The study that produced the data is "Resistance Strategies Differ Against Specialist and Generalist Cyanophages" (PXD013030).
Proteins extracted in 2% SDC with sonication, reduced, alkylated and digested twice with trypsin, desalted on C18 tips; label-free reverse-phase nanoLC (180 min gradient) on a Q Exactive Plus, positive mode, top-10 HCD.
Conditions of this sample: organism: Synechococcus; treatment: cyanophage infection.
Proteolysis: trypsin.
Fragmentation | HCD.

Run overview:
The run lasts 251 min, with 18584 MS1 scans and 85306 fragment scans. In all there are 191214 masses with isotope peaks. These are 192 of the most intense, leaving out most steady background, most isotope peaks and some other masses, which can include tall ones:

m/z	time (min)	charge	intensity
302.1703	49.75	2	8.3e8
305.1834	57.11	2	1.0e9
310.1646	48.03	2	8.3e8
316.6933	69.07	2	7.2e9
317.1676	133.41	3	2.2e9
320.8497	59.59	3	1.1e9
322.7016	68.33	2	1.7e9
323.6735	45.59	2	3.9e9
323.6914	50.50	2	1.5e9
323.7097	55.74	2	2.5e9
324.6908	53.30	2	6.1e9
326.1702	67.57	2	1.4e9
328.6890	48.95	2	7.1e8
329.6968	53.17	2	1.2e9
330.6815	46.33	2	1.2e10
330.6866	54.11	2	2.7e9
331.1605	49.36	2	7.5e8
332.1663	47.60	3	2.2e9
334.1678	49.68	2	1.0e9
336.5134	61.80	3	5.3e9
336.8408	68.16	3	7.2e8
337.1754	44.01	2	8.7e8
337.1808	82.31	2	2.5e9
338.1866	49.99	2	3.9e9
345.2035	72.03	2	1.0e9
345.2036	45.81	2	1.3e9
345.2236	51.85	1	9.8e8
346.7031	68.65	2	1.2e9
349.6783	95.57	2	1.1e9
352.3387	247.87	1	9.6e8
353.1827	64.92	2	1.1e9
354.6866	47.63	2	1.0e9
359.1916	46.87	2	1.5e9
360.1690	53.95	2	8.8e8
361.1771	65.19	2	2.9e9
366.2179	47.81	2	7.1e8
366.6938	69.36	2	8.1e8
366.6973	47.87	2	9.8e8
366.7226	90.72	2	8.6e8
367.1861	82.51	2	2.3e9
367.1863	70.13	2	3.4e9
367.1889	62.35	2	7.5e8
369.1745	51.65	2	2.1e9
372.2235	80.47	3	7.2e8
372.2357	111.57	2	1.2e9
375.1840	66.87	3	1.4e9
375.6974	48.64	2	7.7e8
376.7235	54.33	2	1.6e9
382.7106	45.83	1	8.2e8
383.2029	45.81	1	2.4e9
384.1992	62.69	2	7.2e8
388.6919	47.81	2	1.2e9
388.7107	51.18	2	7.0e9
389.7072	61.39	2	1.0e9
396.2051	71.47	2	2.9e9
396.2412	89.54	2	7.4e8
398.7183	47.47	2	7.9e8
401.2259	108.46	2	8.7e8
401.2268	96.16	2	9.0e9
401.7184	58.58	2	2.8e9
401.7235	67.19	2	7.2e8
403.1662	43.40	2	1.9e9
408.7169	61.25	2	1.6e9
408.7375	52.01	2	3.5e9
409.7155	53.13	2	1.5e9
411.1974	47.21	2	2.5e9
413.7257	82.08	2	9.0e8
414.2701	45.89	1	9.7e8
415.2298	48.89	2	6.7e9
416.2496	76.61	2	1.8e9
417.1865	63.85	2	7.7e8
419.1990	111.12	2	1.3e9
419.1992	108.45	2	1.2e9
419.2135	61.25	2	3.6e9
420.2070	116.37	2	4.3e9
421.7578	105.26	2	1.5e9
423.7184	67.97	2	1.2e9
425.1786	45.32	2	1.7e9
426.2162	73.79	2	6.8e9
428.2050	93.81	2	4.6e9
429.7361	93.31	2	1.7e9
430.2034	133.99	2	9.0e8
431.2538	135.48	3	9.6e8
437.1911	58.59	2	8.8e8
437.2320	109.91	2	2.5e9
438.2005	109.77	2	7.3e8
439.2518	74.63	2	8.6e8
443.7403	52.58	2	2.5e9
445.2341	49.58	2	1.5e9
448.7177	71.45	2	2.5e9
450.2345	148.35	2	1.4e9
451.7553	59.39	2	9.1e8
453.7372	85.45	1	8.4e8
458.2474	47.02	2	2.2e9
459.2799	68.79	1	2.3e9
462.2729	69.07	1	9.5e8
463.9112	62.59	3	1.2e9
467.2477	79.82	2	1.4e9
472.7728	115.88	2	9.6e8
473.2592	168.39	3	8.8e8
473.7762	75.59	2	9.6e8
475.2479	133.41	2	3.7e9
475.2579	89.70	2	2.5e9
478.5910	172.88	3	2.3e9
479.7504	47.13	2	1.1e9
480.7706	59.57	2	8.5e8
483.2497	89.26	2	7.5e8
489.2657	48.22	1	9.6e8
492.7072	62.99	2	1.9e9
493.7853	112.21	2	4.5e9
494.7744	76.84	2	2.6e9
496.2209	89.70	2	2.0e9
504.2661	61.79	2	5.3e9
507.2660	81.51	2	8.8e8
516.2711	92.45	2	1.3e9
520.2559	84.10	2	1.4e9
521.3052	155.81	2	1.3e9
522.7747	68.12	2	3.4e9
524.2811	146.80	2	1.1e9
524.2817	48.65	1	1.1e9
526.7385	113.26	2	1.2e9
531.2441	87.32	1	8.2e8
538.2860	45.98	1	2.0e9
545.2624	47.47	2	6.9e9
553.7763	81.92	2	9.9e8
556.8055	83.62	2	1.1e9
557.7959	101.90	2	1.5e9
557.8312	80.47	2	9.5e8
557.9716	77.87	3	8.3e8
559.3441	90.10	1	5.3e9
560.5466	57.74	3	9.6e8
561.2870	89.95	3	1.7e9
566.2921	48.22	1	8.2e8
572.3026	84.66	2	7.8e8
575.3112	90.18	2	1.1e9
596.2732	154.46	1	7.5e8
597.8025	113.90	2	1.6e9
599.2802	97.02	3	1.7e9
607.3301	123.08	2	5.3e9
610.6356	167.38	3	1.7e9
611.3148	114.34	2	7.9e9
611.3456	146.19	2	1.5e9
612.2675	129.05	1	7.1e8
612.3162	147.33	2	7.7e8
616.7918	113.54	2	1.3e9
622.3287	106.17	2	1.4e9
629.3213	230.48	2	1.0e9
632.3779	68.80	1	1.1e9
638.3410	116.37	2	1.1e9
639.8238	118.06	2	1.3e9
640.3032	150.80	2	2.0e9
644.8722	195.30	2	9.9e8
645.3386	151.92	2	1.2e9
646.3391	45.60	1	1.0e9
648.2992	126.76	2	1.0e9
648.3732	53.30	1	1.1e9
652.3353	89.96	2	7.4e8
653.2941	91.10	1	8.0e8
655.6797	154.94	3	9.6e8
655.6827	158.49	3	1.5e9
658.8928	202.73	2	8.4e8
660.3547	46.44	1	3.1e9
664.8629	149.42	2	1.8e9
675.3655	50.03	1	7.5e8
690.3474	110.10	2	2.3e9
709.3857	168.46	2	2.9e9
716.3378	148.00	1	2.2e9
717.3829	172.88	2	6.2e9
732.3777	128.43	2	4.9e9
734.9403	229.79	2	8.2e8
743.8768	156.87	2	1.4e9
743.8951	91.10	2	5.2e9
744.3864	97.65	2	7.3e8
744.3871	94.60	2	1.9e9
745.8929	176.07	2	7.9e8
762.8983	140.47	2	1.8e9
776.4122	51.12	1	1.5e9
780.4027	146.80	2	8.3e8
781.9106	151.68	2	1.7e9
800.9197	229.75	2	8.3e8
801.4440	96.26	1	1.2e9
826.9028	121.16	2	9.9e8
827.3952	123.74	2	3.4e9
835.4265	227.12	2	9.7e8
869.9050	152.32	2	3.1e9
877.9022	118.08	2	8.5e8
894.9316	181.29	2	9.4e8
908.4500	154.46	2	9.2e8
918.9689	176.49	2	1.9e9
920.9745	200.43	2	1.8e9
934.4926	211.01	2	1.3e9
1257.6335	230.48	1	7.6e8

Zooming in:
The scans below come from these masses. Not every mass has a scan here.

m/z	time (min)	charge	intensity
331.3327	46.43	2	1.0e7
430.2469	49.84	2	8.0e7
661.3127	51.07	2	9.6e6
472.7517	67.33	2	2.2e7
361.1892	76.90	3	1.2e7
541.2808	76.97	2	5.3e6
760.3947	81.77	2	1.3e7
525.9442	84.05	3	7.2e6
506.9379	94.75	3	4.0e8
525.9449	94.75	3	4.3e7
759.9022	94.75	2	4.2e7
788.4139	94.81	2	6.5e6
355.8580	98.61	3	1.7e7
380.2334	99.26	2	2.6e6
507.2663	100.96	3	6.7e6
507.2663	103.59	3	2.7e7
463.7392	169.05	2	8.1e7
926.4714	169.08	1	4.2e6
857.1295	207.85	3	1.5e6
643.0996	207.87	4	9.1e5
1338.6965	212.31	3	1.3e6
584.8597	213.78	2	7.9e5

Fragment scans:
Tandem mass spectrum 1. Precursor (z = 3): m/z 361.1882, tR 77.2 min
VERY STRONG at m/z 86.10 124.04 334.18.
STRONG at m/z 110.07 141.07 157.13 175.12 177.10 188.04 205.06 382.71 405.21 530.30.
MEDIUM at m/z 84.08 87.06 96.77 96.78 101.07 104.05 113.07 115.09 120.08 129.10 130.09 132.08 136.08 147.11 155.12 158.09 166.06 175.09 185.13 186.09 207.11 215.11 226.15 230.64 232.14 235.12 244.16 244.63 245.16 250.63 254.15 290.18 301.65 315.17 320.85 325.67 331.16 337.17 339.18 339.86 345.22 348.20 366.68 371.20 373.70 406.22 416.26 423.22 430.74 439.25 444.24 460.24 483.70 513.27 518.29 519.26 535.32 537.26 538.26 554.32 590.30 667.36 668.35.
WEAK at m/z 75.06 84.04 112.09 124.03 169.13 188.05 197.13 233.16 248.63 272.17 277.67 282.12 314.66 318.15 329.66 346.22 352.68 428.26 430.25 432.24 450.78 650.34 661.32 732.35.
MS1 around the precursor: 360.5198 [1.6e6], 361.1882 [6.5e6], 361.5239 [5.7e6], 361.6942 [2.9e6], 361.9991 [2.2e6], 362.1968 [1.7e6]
Explained peaks: {"y1": 175.12, "y2": 232.14, "y3": 345.22, "y4": 416.26, "y5": 530.30, "y6": 667.36, "y6^2": 334.18, "y7^2": 382.71, "y8^2": 439.25, "b2": 205.06, "b3": 318.15, "y1-NH3": 158.09, "y2-NH3": 215.11, "y5-NH3": 513.27, "y6-NH3^2": 325.67, "y8-NH3^2": 430.74, "b2-CH4SO": 141.07, "b3-CH4SO": 254.15, "p-CH4SO^3": 339.86, "internal-LPH": 348.20, "internal-PHNALG": 590.30, "immonium L/I": 86.10, "immonium N": 87.06, "immonium M": 104.05, "immonium H": 110.07, "immonium R-NH3": 112.09}
Call: GM(ox)LPHNALGR 0.99

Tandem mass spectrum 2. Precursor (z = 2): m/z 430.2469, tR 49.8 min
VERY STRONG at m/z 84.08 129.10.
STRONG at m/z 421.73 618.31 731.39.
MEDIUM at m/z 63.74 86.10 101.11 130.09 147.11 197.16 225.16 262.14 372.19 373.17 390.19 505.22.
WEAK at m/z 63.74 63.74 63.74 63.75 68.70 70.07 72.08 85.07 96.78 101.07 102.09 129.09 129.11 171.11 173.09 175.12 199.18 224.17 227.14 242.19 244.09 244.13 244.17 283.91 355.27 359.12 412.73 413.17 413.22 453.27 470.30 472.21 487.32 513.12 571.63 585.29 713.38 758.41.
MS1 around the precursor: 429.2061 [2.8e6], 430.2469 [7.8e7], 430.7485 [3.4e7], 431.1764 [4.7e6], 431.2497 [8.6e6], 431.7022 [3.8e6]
Explained peaks: {"y1": 147.11, "y2": 262.14, "y3": 390.19, "y4": 505.22, "y5": 618.31, "y6": 731.39, "b2": 242.19, "b3": 355.27, "b4": 470.30, "b6": 713.38, "y1-H2O": 129.10, "y1-NH3": 130.09, "y2-H2O": 244.13, "y3-H2O": 372.19, "y3-NH3": 373.17, "b2-H2O": 224.17, "b2-NH3": 225.16, "b4-NH3": 453.27, "b4-NH3^2": 227.14, "a1": 101.11, "p-NH3^2": 421.73, "internal-DQ": 244.09, "internal-DQD": 359.12, "immonium K-NH3": 84.08, "immonium L/I": 86.10, "immonium Q": 101.07}
Call: KLIDQDK 0.99

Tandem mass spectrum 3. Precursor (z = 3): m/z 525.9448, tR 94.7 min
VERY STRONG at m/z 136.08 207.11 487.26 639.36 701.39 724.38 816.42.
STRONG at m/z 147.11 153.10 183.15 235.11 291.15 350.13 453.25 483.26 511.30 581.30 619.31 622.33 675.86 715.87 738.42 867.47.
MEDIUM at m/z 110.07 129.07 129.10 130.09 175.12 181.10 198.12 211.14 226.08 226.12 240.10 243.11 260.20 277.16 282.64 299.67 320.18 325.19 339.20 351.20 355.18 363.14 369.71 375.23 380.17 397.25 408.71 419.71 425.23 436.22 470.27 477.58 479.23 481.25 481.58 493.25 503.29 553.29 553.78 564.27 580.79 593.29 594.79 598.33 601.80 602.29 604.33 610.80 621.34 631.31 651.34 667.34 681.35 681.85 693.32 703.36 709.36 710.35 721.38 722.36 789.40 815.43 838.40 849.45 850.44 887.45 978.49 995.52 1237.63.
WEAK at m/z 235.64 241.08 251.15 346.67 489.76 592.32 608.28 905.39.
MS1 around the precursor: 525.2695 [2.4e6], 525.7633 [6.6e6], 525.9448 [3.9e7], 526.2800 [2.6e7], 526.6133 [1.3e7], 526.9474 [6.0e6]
Explained peaks: {"y1": 147.11, "y2": 260.20, "y3": 397.25, "y4": 511.30, "y5": 639.36, "y5^2": 320.18, "y6": 738.42, "y6^2": 369.71, "y7": 867.47, "y8": 995.52, "y10": 1237.63, "y10^2": 619.31, "y11^2": 675.86, "y12^2": 724.38, "y12^3": 483.26, "b1": 129.07, "b2": 226.12, "b3": 339.20, "b4": 453.25, "b5": 581.30, "b6": 709.36, "b7": 838.40, "y1-H2O": 129.10, "y1-NH3": 130.09, "y5-NH3": 622.33, "y7-H2O": 849.45, "y7-NH3": 850.44, "y7-H2O^2": 425.23, "y8-NH3": 978.49, "y8-NH3^2": 489.76, "y9-H2O^2": 553.29, "y9-NH3^2": 553.78, "y10-NH3^2": 610.80, "y11-NH3^2": 667.34, "y12-NH3^2": 715.87, "b4-NH3": 436.22, "b5-NH3": 564.27, "a2": 198.12, "internal-PL-CO": 183.15, "internal-PL": 211.14, "internal-NQ": 243.11, "internal-HI": 251.15, "internal-PLN": 325.19, "internal-QNH": 380.17, "internal-VQNH": 479.23, "internal-PLNQQE": 710.35, "immonium H": 110.07}
Call: (cam)-APLNQQEVQNHIK 0.85

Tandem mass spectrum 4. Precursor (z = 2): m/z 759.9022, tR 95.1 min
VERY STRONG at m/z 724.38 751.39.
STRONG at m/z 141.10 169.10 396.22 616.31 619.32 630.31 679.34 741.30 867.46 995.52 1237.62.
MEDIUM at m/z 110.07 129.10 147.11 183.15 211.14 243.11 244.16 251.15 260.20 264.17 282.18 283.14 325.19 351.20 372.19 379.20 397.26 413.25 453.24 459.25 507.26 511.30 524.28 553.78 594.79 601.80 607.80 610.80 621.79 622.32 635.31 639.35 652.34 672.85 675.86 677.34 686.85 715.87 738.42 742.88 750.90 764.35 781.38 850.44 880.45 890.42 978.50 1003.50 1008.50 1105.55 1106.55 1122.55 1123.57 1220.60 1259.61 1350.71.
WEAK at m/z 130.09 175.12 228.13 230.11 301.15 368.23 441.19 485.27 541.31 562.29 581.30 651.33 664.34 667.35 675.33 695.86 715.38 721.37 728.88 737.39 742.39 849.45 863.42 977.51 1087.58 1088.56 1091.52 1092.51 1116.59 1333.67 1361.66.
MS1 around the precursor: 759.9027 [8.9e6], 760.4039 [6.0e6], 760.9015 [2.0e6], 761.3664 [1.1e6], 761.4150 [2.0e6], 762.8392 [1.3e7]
Against scan 3, this peptide measures about 57.02 Da lighter. Shared peaks include scan 3's y5, y6, y7, y8, y10, y10^2, y11^2 and y12^2. Shifted by that mass: scan 3's b2 to 169.10, b3 to 282.18, b4 to 396.22, b5 to 524.28, b6 to 652.34.
Explained peaks: {"y1": 147.11, "y2": 260.20, "y3": 397.26, "y4": 511.30, "y5": 639.35, "y6": 738.42, "y7": 867.46, "y8": 995.52, "y9": 1123.57, "y9^2": 562.29, "y10": 1237.62, "y10^2": 619.32, "y11": 1350.71, "y11^2": 675.86, "y12^2": 724.38, "b2": 169.10, "b3": 282.18, "b4": 396.22, "b5": 524.28, "b6": 652.34, "b7": 781.38, "b8": 880.45, "b9": 1008.50, "b10": 1122.55, "b11": 1259.61, "b11^2": 630.31, "b12^2": 686.85, "y1-H2O": 129.10, "y1-NH3": 130.09, "y5-NH3": 622.32, "y7-H2O": 849.45, "y7-NH3": 850.44, "y8-H2O": 977.51, "y8-NH3": 978.50, "y9-NH3": 1106.55, "y9-NH3^2": 553.78, "y10-NH3": 1220.60, "y10-NH3^2": 610.80, "y11-NH3^2": 667.35, "y12-H2O^2": 715.38, "y12-NH3^2": 715.87, "b3-H2O": 264.17, "b4-NH3": 379.20, "b5-NH3": 507.26, "b6-NH3": 635.31, "b7-NH3": 764.35, "b8-NH3": 863.42, "b11-NH3^2": 621.79, "a2": 141.10, "a4": 368.23, "p-H2O^2": 750.90, "p-NH3^2": 751.39, "internal-PL-CO": 183.15, "internal-PL": 211.14, "internal-LN": 228.13, "internal-NQ": 243.11, "internal-HI": 251.15, "internal-PLN": 325.19, "internal-PLNQ": 453.24, "immonium H": 110.07}
Call: APLNQQEVQNHIK 0.99

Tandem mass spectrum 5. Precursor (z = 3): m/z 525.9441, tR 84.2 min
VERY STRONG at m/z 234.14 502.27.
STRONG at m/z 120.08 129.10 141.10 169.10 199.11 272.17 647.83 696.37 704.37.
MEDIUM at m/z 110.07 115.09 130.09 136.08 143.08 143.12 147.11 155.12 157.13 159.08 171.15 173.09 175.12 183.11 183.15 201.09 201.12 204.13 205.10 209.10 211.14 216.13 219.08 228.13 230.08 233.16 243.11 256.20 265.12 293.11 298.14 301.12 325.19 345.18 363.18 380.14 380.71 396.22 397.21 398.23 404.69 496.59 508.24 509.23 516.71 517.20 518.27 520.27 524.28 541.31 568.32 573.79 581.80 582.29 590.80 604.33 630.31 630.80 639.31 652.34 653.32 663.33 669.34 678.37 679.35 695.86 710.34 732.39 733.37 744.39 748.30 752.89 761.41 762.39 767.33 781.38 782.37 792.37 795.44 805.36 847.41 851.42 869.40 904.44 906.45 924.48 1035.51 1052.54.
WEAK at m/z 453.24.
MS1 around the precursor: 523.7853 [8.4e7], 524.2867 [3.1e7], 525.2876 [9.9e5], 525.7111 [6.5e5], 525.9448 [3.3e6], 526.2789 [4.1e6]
Compared with scan 4, this peptide measures about 57.02 Da heavier. The peaks in common include that scan's b2, b4, b5, b6, b7 and y1. Moved by the same mass: scan 4's y4 to 568.32, y5 to 696.37, y6 to 795.44, y7 to 924.48, y8 to 1052.54.
Explained peaks: {"y1": 147.11, "y4": 568.32, "y5": 696.37, "y6": 795.44, "y6^2": 398.23, "y7": 924.48, "y8": 1052.54, "y9^2": 590.80, "y10^2": 647.83, "y11^2": 704.37, "y12^2": 752.89, "y12^3": 502.27, "b2": 169.10, "b4": 396.22, "b5": 524.28, "b6": 652.34, "b7": 781.38, "y1-H2O": 129.10, "y1-NH3": 130.09, "y5-NH3": 679.35, "y8-NH3": 1035.51, "y8-NH3^2": 518.27, "y9-H2O^2": 581.80, "y9-NH3^2": 582.29, "y10-NH3^2": 639.31, "y11-NH3^2": 695.86, "y12-NH3^2": 744.39, "a2": 141.10, "p-NH3^3": 520.27, "internal-PLN": 325.19, "internal-PLNQ": 453.24, "internal-PLNQQE": 710.34, "immonium H": 110.07}
Call: APLNQQEVQNH(cam)IK 0.70

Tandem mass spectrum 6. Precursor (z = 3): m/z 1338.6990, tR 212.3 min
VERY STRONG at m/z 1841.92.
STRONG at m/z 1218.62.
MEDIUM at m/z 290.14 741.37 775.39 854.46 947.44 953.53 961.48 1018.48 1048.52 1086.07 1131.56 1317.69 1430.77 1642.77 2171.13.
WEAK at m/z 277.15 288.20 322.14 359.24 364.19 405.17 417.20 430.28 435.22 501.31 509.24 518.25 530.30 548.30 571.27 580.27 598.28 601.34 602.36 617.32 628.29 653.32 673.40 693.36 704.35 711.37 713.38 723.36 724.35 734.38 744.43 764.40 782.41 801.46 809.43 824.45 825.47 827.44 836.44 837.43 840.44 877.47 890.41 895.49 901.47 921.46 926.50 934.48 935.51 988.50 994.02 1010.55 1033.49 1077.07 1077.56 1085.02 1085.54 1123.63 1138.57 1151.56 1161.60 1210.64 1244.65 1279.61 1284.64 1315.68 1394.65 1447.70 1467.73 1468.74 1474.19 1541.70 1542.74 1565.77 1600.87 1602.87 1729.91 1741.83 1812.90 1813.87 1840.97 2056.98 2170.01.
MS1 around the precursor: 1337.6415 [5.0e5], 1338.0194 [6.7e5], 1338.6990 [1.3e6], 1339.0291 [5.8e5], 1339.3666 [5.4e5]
Explained peaks: {"b2": 277.15, "b3": 364.19, "b5": 598.28, "b6": 711.37, "b7": 824.45, "b8": 895.49, "b11": 1138.57, "b4-H2O": 509.24, "b5-H2O": 580.27, "b6-H2O": 693.36, "b8-H2O": 877.47}
Call: YISYALLAGDASVLDDRCLNGLKETYIALGVPTQSAGR 0.60

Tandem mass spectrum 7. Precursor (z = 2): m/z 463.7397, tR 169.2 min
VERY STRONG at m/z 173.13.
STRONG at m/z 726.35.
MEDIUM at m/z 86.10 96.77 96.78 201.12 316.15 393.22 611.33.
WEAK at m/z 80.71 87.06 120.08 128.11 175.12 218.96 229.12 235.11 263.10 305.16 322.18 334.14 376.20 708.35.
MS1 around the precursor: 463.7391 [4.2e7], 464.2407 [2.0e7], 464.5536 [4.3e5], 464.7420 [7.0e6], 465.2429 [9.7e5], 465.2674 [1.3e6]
Explained peaks: {"y1": 175.12, "y2": 322.18, "y3": 393.22, "y5": 611.33, "y6": 726.35, "b2": 201.12, "b3": 316.15, "y2-NH3": 305.16, "y3-NH3": 376.20, "y6-H2O": 708.35, "a2": 173.13, "internal-ID": 229.12, "internal-DF-CO": 235.11, "internal-DF": 263.10, "internal-DFA": 334.14, "immonium L/I": 86.10, "immonium F": 120.08}
Call: SIDFAAFR 0.99

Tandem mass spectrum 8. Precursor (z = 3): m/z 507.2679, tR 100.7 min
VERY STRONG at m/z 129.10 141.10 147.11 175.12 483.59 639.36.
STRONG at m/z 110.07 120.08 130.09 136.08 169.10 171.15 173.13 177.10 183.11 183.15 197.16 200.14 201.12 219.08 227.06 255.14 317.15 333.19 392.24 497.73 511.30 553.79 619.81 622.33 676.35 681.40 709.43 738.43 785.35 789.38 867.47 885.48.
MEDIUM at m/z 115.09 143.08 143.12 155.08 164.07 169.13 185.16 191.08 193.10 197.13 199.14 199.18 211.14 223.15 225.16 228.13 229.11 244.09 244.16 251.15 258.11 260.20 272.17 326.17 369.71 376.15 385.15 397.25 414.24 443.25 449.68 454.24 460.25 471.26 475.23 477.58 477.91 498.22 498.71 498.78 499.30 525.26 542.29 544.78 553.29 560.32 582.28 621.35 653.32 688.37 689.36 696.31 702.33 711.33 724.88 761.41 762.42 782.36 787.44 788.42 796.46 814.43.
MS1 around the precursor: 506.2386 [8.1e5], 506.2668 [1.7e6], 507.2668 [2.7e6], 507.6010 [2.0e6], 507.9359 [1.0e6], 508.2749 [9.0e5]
Relative to scan 4, this peptide measures about 0.99 Da heavier. The peaks in common include that scan's b2, y1, y2, y3, y4, y5, y6 and y7. Moved by the same mass, divided by the ion's charge: scan 4's b5 to 525.26, b6 to 653.32, b7 to 782.36, y10^2 to 619.81, y11^2 to 676.35.
Explained peaks: {"y1": 147.11, "y2": 260.20, "y3": 397.25, "y4": 511.30, "y5": 639.36, "y6": 738.43, "y6^2": 369.71, "y7": 867.47, "y10^2": 619.81, "y11^2": 676.35, "y12^2": 724.88, "y12^3": 483.59, "b2": 169.10, "b5": 525.26, "b6": 653.32, "b7": 782.36, "y1-H2O": 129.10, "y1-NH3": 130.09, "y5-NH3": 622.33, "y9-H2O^2": 553.29, "y9-NH3^2": 553.79, "a2": 141.10, "internal-PLN(deam)": 326.17, "internal-PLN(deam)QQ": 582.28, "internal-PLN(deam)QQE": 711.33, "immonium H": 110.07}
Call: APLN(deam)QQEVQNHIK 0.70 or APLNQ(deam)QEVQNHIK 0.20 or APLNQQ(deam)EVQNHIK 0.05
The site of the modification is ambiguous.

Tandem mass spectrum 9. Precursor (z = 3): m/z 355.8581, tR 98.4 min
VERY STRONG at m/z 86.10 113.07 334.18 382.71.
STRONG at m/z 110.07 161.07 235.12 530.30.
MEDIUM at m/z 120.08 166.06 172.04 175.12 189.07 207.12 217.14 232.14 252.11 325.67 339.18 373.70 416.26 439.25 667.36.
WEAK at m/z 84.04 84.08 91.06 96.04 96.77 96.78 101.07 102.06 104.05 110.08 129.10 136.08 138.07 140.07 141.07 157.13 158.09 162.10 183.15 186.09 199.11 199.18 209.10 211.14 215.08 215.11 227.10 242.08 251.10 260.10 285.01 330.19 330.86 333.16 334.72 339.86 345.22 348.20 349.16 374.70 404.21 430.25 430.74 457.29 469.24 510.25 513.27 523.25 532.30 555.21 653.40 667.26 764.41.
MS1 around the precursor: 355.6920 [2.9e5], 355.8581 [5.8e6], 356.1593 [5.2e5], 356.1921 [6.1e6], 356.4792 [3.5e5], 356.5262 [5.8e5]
Against scan 1, this peptide measures about 15.99 Da lighter. The peaks in common include that scan's y2, y3, y4, y5, y6, y6^2, y7^2 and y8^2. Shifted by that mass: that scan's b2 to 189.07.
Explained peaks: {"y1": 175.12, "y2": 232.14, "y3": 345.22, "y4": 416.26, "y5": 530.30, "y6": 667.36, "y6^2": 334.18, "y7": 764.41, "y7^2": 382.71, "y8^2": 439.25, "b2": 189.07, "y1-NH3": 158.09, "y2-NH3": 215.11, "y5-NH3": 513.27, "y6-NH3^2": 325.67, "y8-NH3^2": 430.74, "a2": 161.07, "internal-LP-CO": 183.15, "internal-NA": 186.09, "internal-PH-CO": 207.12, "internal-LP": 211.14, "internal-PH": 235.12, "internal-HN": 252.11, "internal-LPH": 348.20, "internal-PHN": 349.16, "immonium L/I": 86.10, "immonium M": 104.05, "immonium H": 110.07}
Call: GMLPHNALGR 0.99

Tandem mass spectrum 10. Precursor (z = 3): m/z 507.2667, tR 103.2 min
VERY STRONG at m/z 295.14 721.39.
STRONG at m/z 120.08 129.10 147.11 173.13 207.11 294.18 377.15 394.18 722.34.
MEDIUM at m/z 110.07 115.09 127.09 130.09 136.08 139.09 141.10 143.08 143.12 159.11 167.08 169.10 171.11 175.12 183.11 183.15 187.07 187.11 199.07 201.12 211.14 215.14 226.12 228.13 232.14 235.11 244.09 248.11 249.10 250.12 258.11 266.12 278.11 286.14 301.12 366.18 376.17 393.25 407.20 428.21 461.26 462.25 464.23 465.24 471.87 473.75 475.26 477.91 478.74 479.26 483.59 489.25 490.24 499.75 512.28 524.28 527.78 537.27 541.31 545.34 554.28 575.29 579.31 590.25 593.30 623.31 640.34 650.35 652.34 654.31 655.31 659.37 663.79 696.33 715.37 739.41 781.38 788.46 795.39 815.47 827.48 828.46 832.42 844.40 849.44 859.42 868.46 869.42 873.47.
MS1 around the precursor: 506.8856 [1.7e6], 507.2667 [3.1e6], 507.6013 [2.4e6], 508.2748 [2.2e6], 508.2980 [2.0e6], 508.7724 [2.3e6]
Relative to scan 4, this peptide measures about 0.99 Da heavier. The peaks in common include scan 4's b2, b5, b6, b7 and y1. Moved by the same mass: that scan's y4 to 512.28, y5 to 640.34, y6 to 739.41, y7 to 868.46.
Explained peaks: {"y1": 147.11, "y4": 512.28, "y5": 640.34, "y6": 739.41, "y7": 868.46, "y12^3": 483.59, "b2": 169.10, "b5": 524.28, "b6": 652.34, "b7": 781.38, "y1-H2O": 129.10, "y1-NH3": 130.09, "y5-NH3": 623.31, "y8-NH3^2": 490.24, "y9-NH3^2": 554.28, "a2": 141.10, "immonium H": 110.07}
Call: APLNQQEVQN(deam)HIK 0.85

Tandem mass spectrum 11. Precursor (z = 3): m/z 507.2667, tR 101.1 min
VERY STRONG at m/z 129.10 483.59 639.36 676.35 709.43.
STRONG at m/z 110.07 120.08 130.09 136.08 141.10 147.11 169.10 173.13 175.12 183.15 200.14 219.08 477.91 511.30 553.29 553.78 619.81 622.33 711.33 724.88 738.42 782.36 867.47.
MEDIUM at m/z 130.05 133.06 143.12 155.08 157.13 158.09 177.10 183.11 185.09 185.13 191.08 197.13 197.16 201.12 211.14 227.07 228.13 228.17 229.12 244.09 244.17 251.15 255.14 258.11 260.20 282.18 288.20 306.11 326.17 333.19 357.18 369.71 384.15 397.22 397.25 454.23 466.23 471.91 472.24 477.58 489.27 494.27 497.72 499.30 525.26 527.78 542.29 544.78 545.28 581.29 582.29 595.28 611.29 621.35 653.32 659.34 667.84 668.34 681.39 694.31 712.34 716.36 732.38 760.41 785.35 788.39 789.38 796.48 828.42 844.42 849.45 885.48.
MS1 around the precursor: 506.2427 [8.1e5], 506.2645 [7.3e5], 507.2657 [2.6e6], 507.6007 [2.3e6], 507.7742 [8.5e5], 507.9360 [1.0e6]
The same precursor as scan 10, but 2 min earlier. A modification may sit on another residue here, which would move the fragments between the two sites. The peaks in common include scan 10's b2, y1 and y12^3.
Explained peaks: {"y1": 147.11, "y2": 260.20, "y4": 511.30, "y5": 639.36, "y6": 738.42, "y6^2": 369.71, "y7": 867.47, "y10^2": 619.81, "y11^2": 676.35, "y12^2": 724.88, "y12^3": 483.59, "b2": 169.10, "b3": 282.18, "b5": 525.26, "b6": 653.32, "b7": 782.36, "y1-H2O": 129.10, "y1-NH3": 130.09, "y4-NH3": 494.27, "y5-NH3": 622.33, "y7-H2O": 849.45, "y9-H2O^2": 553.29, "y9-NH3^2": 553.78, "y10-NH3^2": 611.29, "y11-NH3^2": 667.84, "y12-NH3^2": 716.36, "a2": 141.10, "internal-PLN(deam)": 326.17, "internal-LN(deam)Q": 357.18, "internal-PLN(deam)QQ": 582.29, "internal-PLN(deam)QQE": 711.33, "immonium H": 110.07, "y11-NH3^2 M+1": 668.34}
Call: APLN(deam)QQEVQNHIK 0.70 or APLNQ(deam)QEVQNHIK 0.25
The site of the modification is ambiguous.

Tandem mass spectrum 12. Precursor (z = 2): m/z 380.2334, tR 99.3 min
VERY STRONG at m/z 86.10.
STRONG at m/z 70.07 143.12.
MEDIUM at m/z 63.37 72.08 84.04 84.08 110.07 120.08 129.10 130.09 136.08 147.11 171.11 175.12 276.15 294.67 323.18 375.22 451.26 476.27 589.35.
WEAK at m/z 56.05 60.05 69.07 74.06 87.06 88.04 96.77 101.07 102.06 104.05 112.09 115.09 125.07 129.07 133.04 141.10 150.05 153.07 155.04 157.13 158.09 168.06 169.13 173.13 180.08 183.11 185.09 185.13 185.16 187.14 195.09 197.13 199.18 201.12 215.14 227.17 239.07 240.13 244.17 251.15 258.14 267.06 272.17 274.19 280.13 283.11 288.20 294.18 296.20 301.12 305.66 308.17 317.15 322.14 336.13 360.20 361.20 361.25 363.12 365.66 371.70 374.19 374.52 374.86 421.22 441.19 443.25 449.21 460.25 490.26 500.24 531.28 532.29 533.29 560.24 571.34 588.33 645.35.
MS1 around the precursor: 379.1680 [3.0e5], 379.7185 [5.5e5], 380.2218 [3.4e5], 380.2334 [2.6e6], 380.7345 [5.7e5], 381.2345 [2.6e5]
Explained peaks: {"y1": 147.11, "y2": 276.15, "y3": 375.22, "y4": 476.27, "y5": 589.35, "b2": 171.11, "y1-H2O": 129.10, "y1-NH3": 130.09, "y2-H2O": 258.14, "y5-H2O": 571.34, "a2": 143.12, "internal-TV-CO": 173.13, "internal-TV-H2O": 183.11, "internal-LT-CO": 187.14, "internal-LT-H2O": 197.13, "internal-LL-CO": 199.18, "internal-TV": 201.12, "internal-LT": 215.14, "internal-LL": 227.17, "internal-LTVE": 443.25, "immonium V": 72.08, "immonium T": 74.06, "immonium E-H2O": 84.04, "immonium K-NH3": 84.08, "immonium L/I": 86.10, "immonium E": 102.06}
Call: GLLTVEK 0.95

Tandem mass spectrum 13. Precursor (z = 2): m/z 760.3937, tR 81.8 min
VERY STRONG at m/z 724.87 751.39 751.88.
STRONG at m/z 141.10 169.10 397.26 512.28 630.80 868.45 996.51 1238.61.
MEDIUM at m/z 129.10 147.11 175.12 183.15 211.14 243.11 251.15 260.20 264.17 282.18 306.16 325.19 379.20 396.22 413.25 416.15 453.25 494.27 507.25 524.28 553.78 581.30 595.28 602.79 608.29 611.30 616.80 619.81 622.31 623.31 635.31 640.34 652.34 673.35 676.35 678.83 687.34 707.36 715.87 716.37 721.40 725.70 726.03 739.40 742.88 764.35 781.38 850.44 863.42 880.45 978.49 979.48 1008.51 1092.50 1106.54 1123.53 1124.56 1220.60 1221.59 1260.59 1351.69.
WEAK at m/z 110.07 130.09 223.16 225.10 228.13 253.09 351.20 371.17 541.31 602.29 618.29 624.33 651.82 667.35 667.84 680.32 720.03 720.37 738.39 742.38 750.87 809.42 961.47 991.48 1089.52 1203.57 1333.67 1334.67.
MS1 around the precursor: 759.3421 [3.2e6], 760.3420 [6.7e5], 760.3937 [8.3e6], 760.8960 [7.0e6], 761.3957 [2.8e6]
The same neutral mass as scan 10, in a different charge state, but 21 min earlier. Recurring here: scan 10's b5, b6, b7, y1, y4, y5, y6 and y7.
Explained peaks: {"y1": 147.11, "y2": 260.20, "y3": 397.26, "y4": 512.28, "y5": 640.34, "y6": 739.40, "y7": 868.45, "y8": 996.51, "y9": 1124.56, "y10": 1238.61, "y10^2": 619.81, "y11": 1351.69, "y11^2": 676.35, "y12^2": 724.87, "b2": 169.10, "b3": 282.18, "b4": 396.22, "b5": 524.28, "b6": 652.34, "b7": 781.38, "b8": 880.45, "b9": 1008.51, "b10": 1123.53, "b11": 1260.59, "b11^2": 630.80, "b12^2": 687.34, "y1-H2O": 129.10, "y1-NH3": 130.09, "y4-H2O": 494.27, "y5-NH3": 623.31, "y7-H2O": 850.44, "y8-H2O": 978.49, "y8-NH3": 979.48, "y9-H2O^2": 553.78, "y10-H2O": 1220.60, "y10-NH3": 1221.59, "y11-H2O": 1333.67, "y11-NH3": 1334.67, "y11-H2O^2": 667.35, "y11-NH3^2": 667.84, "y12-H2O^2": 715.87, "y12-NH3^2": 716.37, "b3-H2O": 264.17, "b4-NH3": 379.20, "b5-NH3": 507.25, "b6-NH3": 635.31, "b7-NH3": 764.35, "b8-NH3": 863.42, "b9-NH3": 991.48, "b12-NH3^2": 678.83, "a2": 141.10, "p-H2O^2": 751.39, "p-NH3^2": 751.88, "internal-PL-CO": 183.15, "internal-PL": 211.14, "internal-HI-CO": 223.16, "internal-N(deam)H-CO": 225.10, "internal-LN": 228.13, "internal-NQ": 243.11, "internal-HI": 251.15, "internal-N(deam)H": 253.09, "internal-PLN": 325.19, "internal-NQQ": 371.17, "internal-PLNQ": 453.25, "internal-PLNQQ": 581.30, "immonium H": 110.07}
Call: APLNQQEVQN(deam)HIK 0.99

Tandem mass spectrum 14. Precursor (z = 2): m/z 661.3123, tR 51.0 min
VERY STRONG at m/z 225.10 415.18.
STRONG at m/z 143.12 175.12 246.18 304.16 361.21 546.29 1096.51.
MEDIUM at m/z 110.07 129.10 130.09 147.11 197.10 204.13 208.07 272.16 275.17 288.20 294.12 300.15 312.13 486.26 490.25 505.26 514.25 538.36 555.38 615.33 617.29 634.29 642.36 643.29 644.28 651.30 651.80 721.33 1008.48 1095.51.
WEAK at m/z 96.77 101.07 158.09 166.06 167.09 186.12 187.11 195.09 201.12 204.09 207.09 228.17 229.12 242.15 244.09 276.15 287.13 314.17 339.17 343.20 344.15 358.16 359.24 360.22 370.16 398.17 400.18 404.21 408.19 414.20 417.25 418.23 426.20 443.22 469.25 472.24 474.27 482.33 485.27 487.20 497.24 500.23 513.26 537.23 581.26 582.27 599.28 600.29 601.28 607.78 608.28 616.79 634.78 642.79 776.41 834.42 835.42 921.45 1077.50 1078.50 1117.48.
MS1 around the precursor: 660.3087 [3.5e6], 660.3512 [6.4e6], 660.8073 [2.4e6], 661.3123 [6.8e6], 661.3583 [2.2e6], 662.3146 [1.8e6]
Explained peaks: {"y1": 147.11, "y2": 204.13, "y3": 275.17, "y4": 404.21, "y5": 505.26, "y7": 721.33, "y8": 834.42, "y9": 921.45, "y10": 1008.48, "y11": 1095.51, "y12^2": 616.79, "b2": 225.10, "b3": 312.13, "b6": 599.28, "y1-H2O": 129.10, "y1-NH3": 130.09, "y2-H2O": 186.12, "y2-NH3": 187.11, "y11-H2O": 1077.50, "y12-H2O^2": 607.78, "b2-H2O": 207.09, "b3-H2O": 294.12, "b6-H2O": 581.26, "a2": 197.10, "p-H2O^2": 651.30, "immonium H": 110.07, "y12-H2O^2 M+1": 608.28, "y12^2 M+1": 617.29, "p-H2O^2 M+1": 651.80, "y8 M+1": 835.42, "y11-H2O M+1": 1078.50, "y11 M+1": 1096.51}
Call: SHSSSISETEAGK with an M+2 precursor 0.99

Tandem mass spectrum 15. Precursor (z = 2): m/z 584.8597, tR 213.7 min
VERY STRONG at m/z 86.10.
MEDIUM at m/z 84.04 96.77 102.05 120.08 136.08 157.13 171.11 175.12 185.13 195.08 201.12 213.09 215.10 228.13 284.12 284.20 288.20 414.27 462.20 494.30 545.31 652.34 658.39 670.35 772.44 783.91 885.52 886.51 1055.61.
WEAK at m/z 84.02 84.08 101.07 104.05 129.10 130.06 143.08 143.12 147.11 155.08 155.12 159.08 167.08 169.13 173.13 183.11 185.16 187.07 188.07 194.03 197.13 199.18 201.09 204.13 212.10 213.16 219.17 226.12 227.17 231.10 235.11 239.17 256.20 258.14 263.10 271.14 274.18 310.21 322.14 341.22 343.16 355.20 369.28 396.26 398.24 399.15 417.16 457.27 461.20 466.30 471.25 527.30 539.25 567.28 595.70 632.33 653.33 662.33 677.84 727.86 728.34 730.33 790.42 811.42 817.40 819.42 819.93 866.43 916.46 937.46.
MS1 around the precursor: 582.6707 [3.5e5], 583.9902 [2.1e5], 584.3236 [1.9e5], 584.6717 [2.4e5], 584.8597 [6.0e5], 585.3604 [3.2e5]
Explained peaks: {"y1": 147.11, "y2": 204.13, "y4": 414.27, "y5": 545.31, "y6": 658.39, "y7": 772.44, "y8": 885.52, "b2": 171.11, "b3": 284.20, "y1-H2O": 129.10, "y4-H2O": 396.26, "b5-NH3": 494.30, "a2": 143.12, "a3": 256.20, "internal-ILN": 341.22, "internal-GILN": 398.24, "immonium K-NH3": 84.08, "immonium L/I": 86.10, "immonium M": 104.05}
Call: IGILNIMPLGK 0.99

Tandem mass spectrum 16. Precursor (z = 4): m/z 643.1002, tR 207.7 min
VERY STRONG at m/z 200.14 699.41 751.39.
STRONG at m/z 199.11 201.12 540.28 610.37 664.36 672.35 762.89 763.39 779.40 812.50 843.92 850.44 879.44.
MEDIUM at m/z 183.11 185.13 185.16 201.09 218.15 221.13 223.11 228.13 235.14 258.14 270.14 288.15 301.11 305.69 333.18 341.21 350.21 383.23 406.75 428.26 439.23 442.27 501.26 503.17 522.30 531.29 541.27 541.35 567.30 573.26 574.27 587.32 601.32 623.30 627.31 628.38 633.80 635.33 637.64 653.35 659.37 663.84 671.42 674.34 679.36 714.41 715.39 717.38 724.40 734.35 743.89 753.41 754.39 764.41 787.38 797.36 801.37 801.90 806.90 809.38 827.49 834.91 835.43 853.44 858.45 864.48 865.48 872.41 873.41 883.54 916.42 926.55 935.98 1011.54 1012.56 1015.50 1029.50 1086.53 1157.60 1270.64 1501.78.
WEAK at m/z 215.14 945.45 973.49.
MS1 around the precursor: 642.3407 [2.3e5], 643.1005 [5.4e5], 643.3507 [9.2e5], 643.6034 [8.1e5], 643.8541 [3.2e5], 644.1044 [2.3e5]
Explained peaks: {"y2": 218.15, "y3": 333.18, "y5^2": 288.15, "y6": 672.35, "y7": 787.38, "y8": 916.42, "y9": 1029.50, "y10": 1157.60, "y12^2": 679.36, "y13^2": 743.89, "y14^2": 779.40, "y15^2": 843.92, "y16^2": 879.44, "y17^2": 935.98, "b4": 428.26, "b5": 541.35, "b6": 628.38, "b7": 699.41, "b7^2": 350.21, "b8": 812.50, "b8^2": 406.75, "b9": 883.54, "b9^2": 442.27, "b16^2": 827.49, "y2-H2O": 200.14, "y2-NH3": 201.12, "y15-H2O^2": 834.91, "b6-H2O": 610.37, "b6-H2O^2": 305.69, "b7-H2O^2": 341.21, "a7": 671.42}
Call: RSLALSALAEAESLKIEDPEIDAK 0.99

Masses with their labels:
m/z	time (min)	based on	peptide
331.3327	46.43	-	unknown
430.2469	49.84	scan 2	KLIDQDK
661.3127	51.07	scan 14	SHSSSISETEAGK with an M+2 precursor
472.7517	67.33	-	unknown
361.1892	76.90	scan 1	GM(ox)LPHNALGR
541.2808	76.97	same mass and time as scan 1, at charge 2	GM(ox)LPHNALGR
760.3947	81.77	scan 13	APLNQQEVQN(deam)HIK
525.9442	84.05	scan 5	APLNQQEVQNH(cam)IK (uncertain)
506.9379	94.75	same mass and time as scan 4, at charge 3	APLNQQEVQNHIK
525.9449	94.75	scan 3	(cam)-APLNQQEVQNHIK
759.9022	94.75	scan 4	APLNQQEVQNHIK
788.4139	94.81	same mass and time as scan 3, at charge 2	(cam)-APLNQQEVQNHIK
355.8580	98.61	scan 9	GMLPHNALGR
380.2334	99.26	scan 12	GLLTVEK
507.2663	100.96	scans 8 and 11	APLN(deam)QQEVQNHIK (site uncertain)
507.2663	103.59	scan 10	APLNQQEVQN(deam)HIK
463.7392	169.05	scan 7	SIDFAAFR
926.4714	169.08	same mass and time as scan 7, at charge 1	SIDFAAFR
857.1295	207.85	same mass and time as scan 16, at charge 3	RSLALSALAEAESLKIEDPEIDAK
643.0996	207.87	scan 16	RSLALSALAEAESLKIEDPEIDAK
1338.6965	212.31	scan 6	YISYALLAGDASVLDDRCLNGLKETYIALGVPTQSAGR (uncertain)
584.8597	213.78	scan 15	IGILNIMPLGK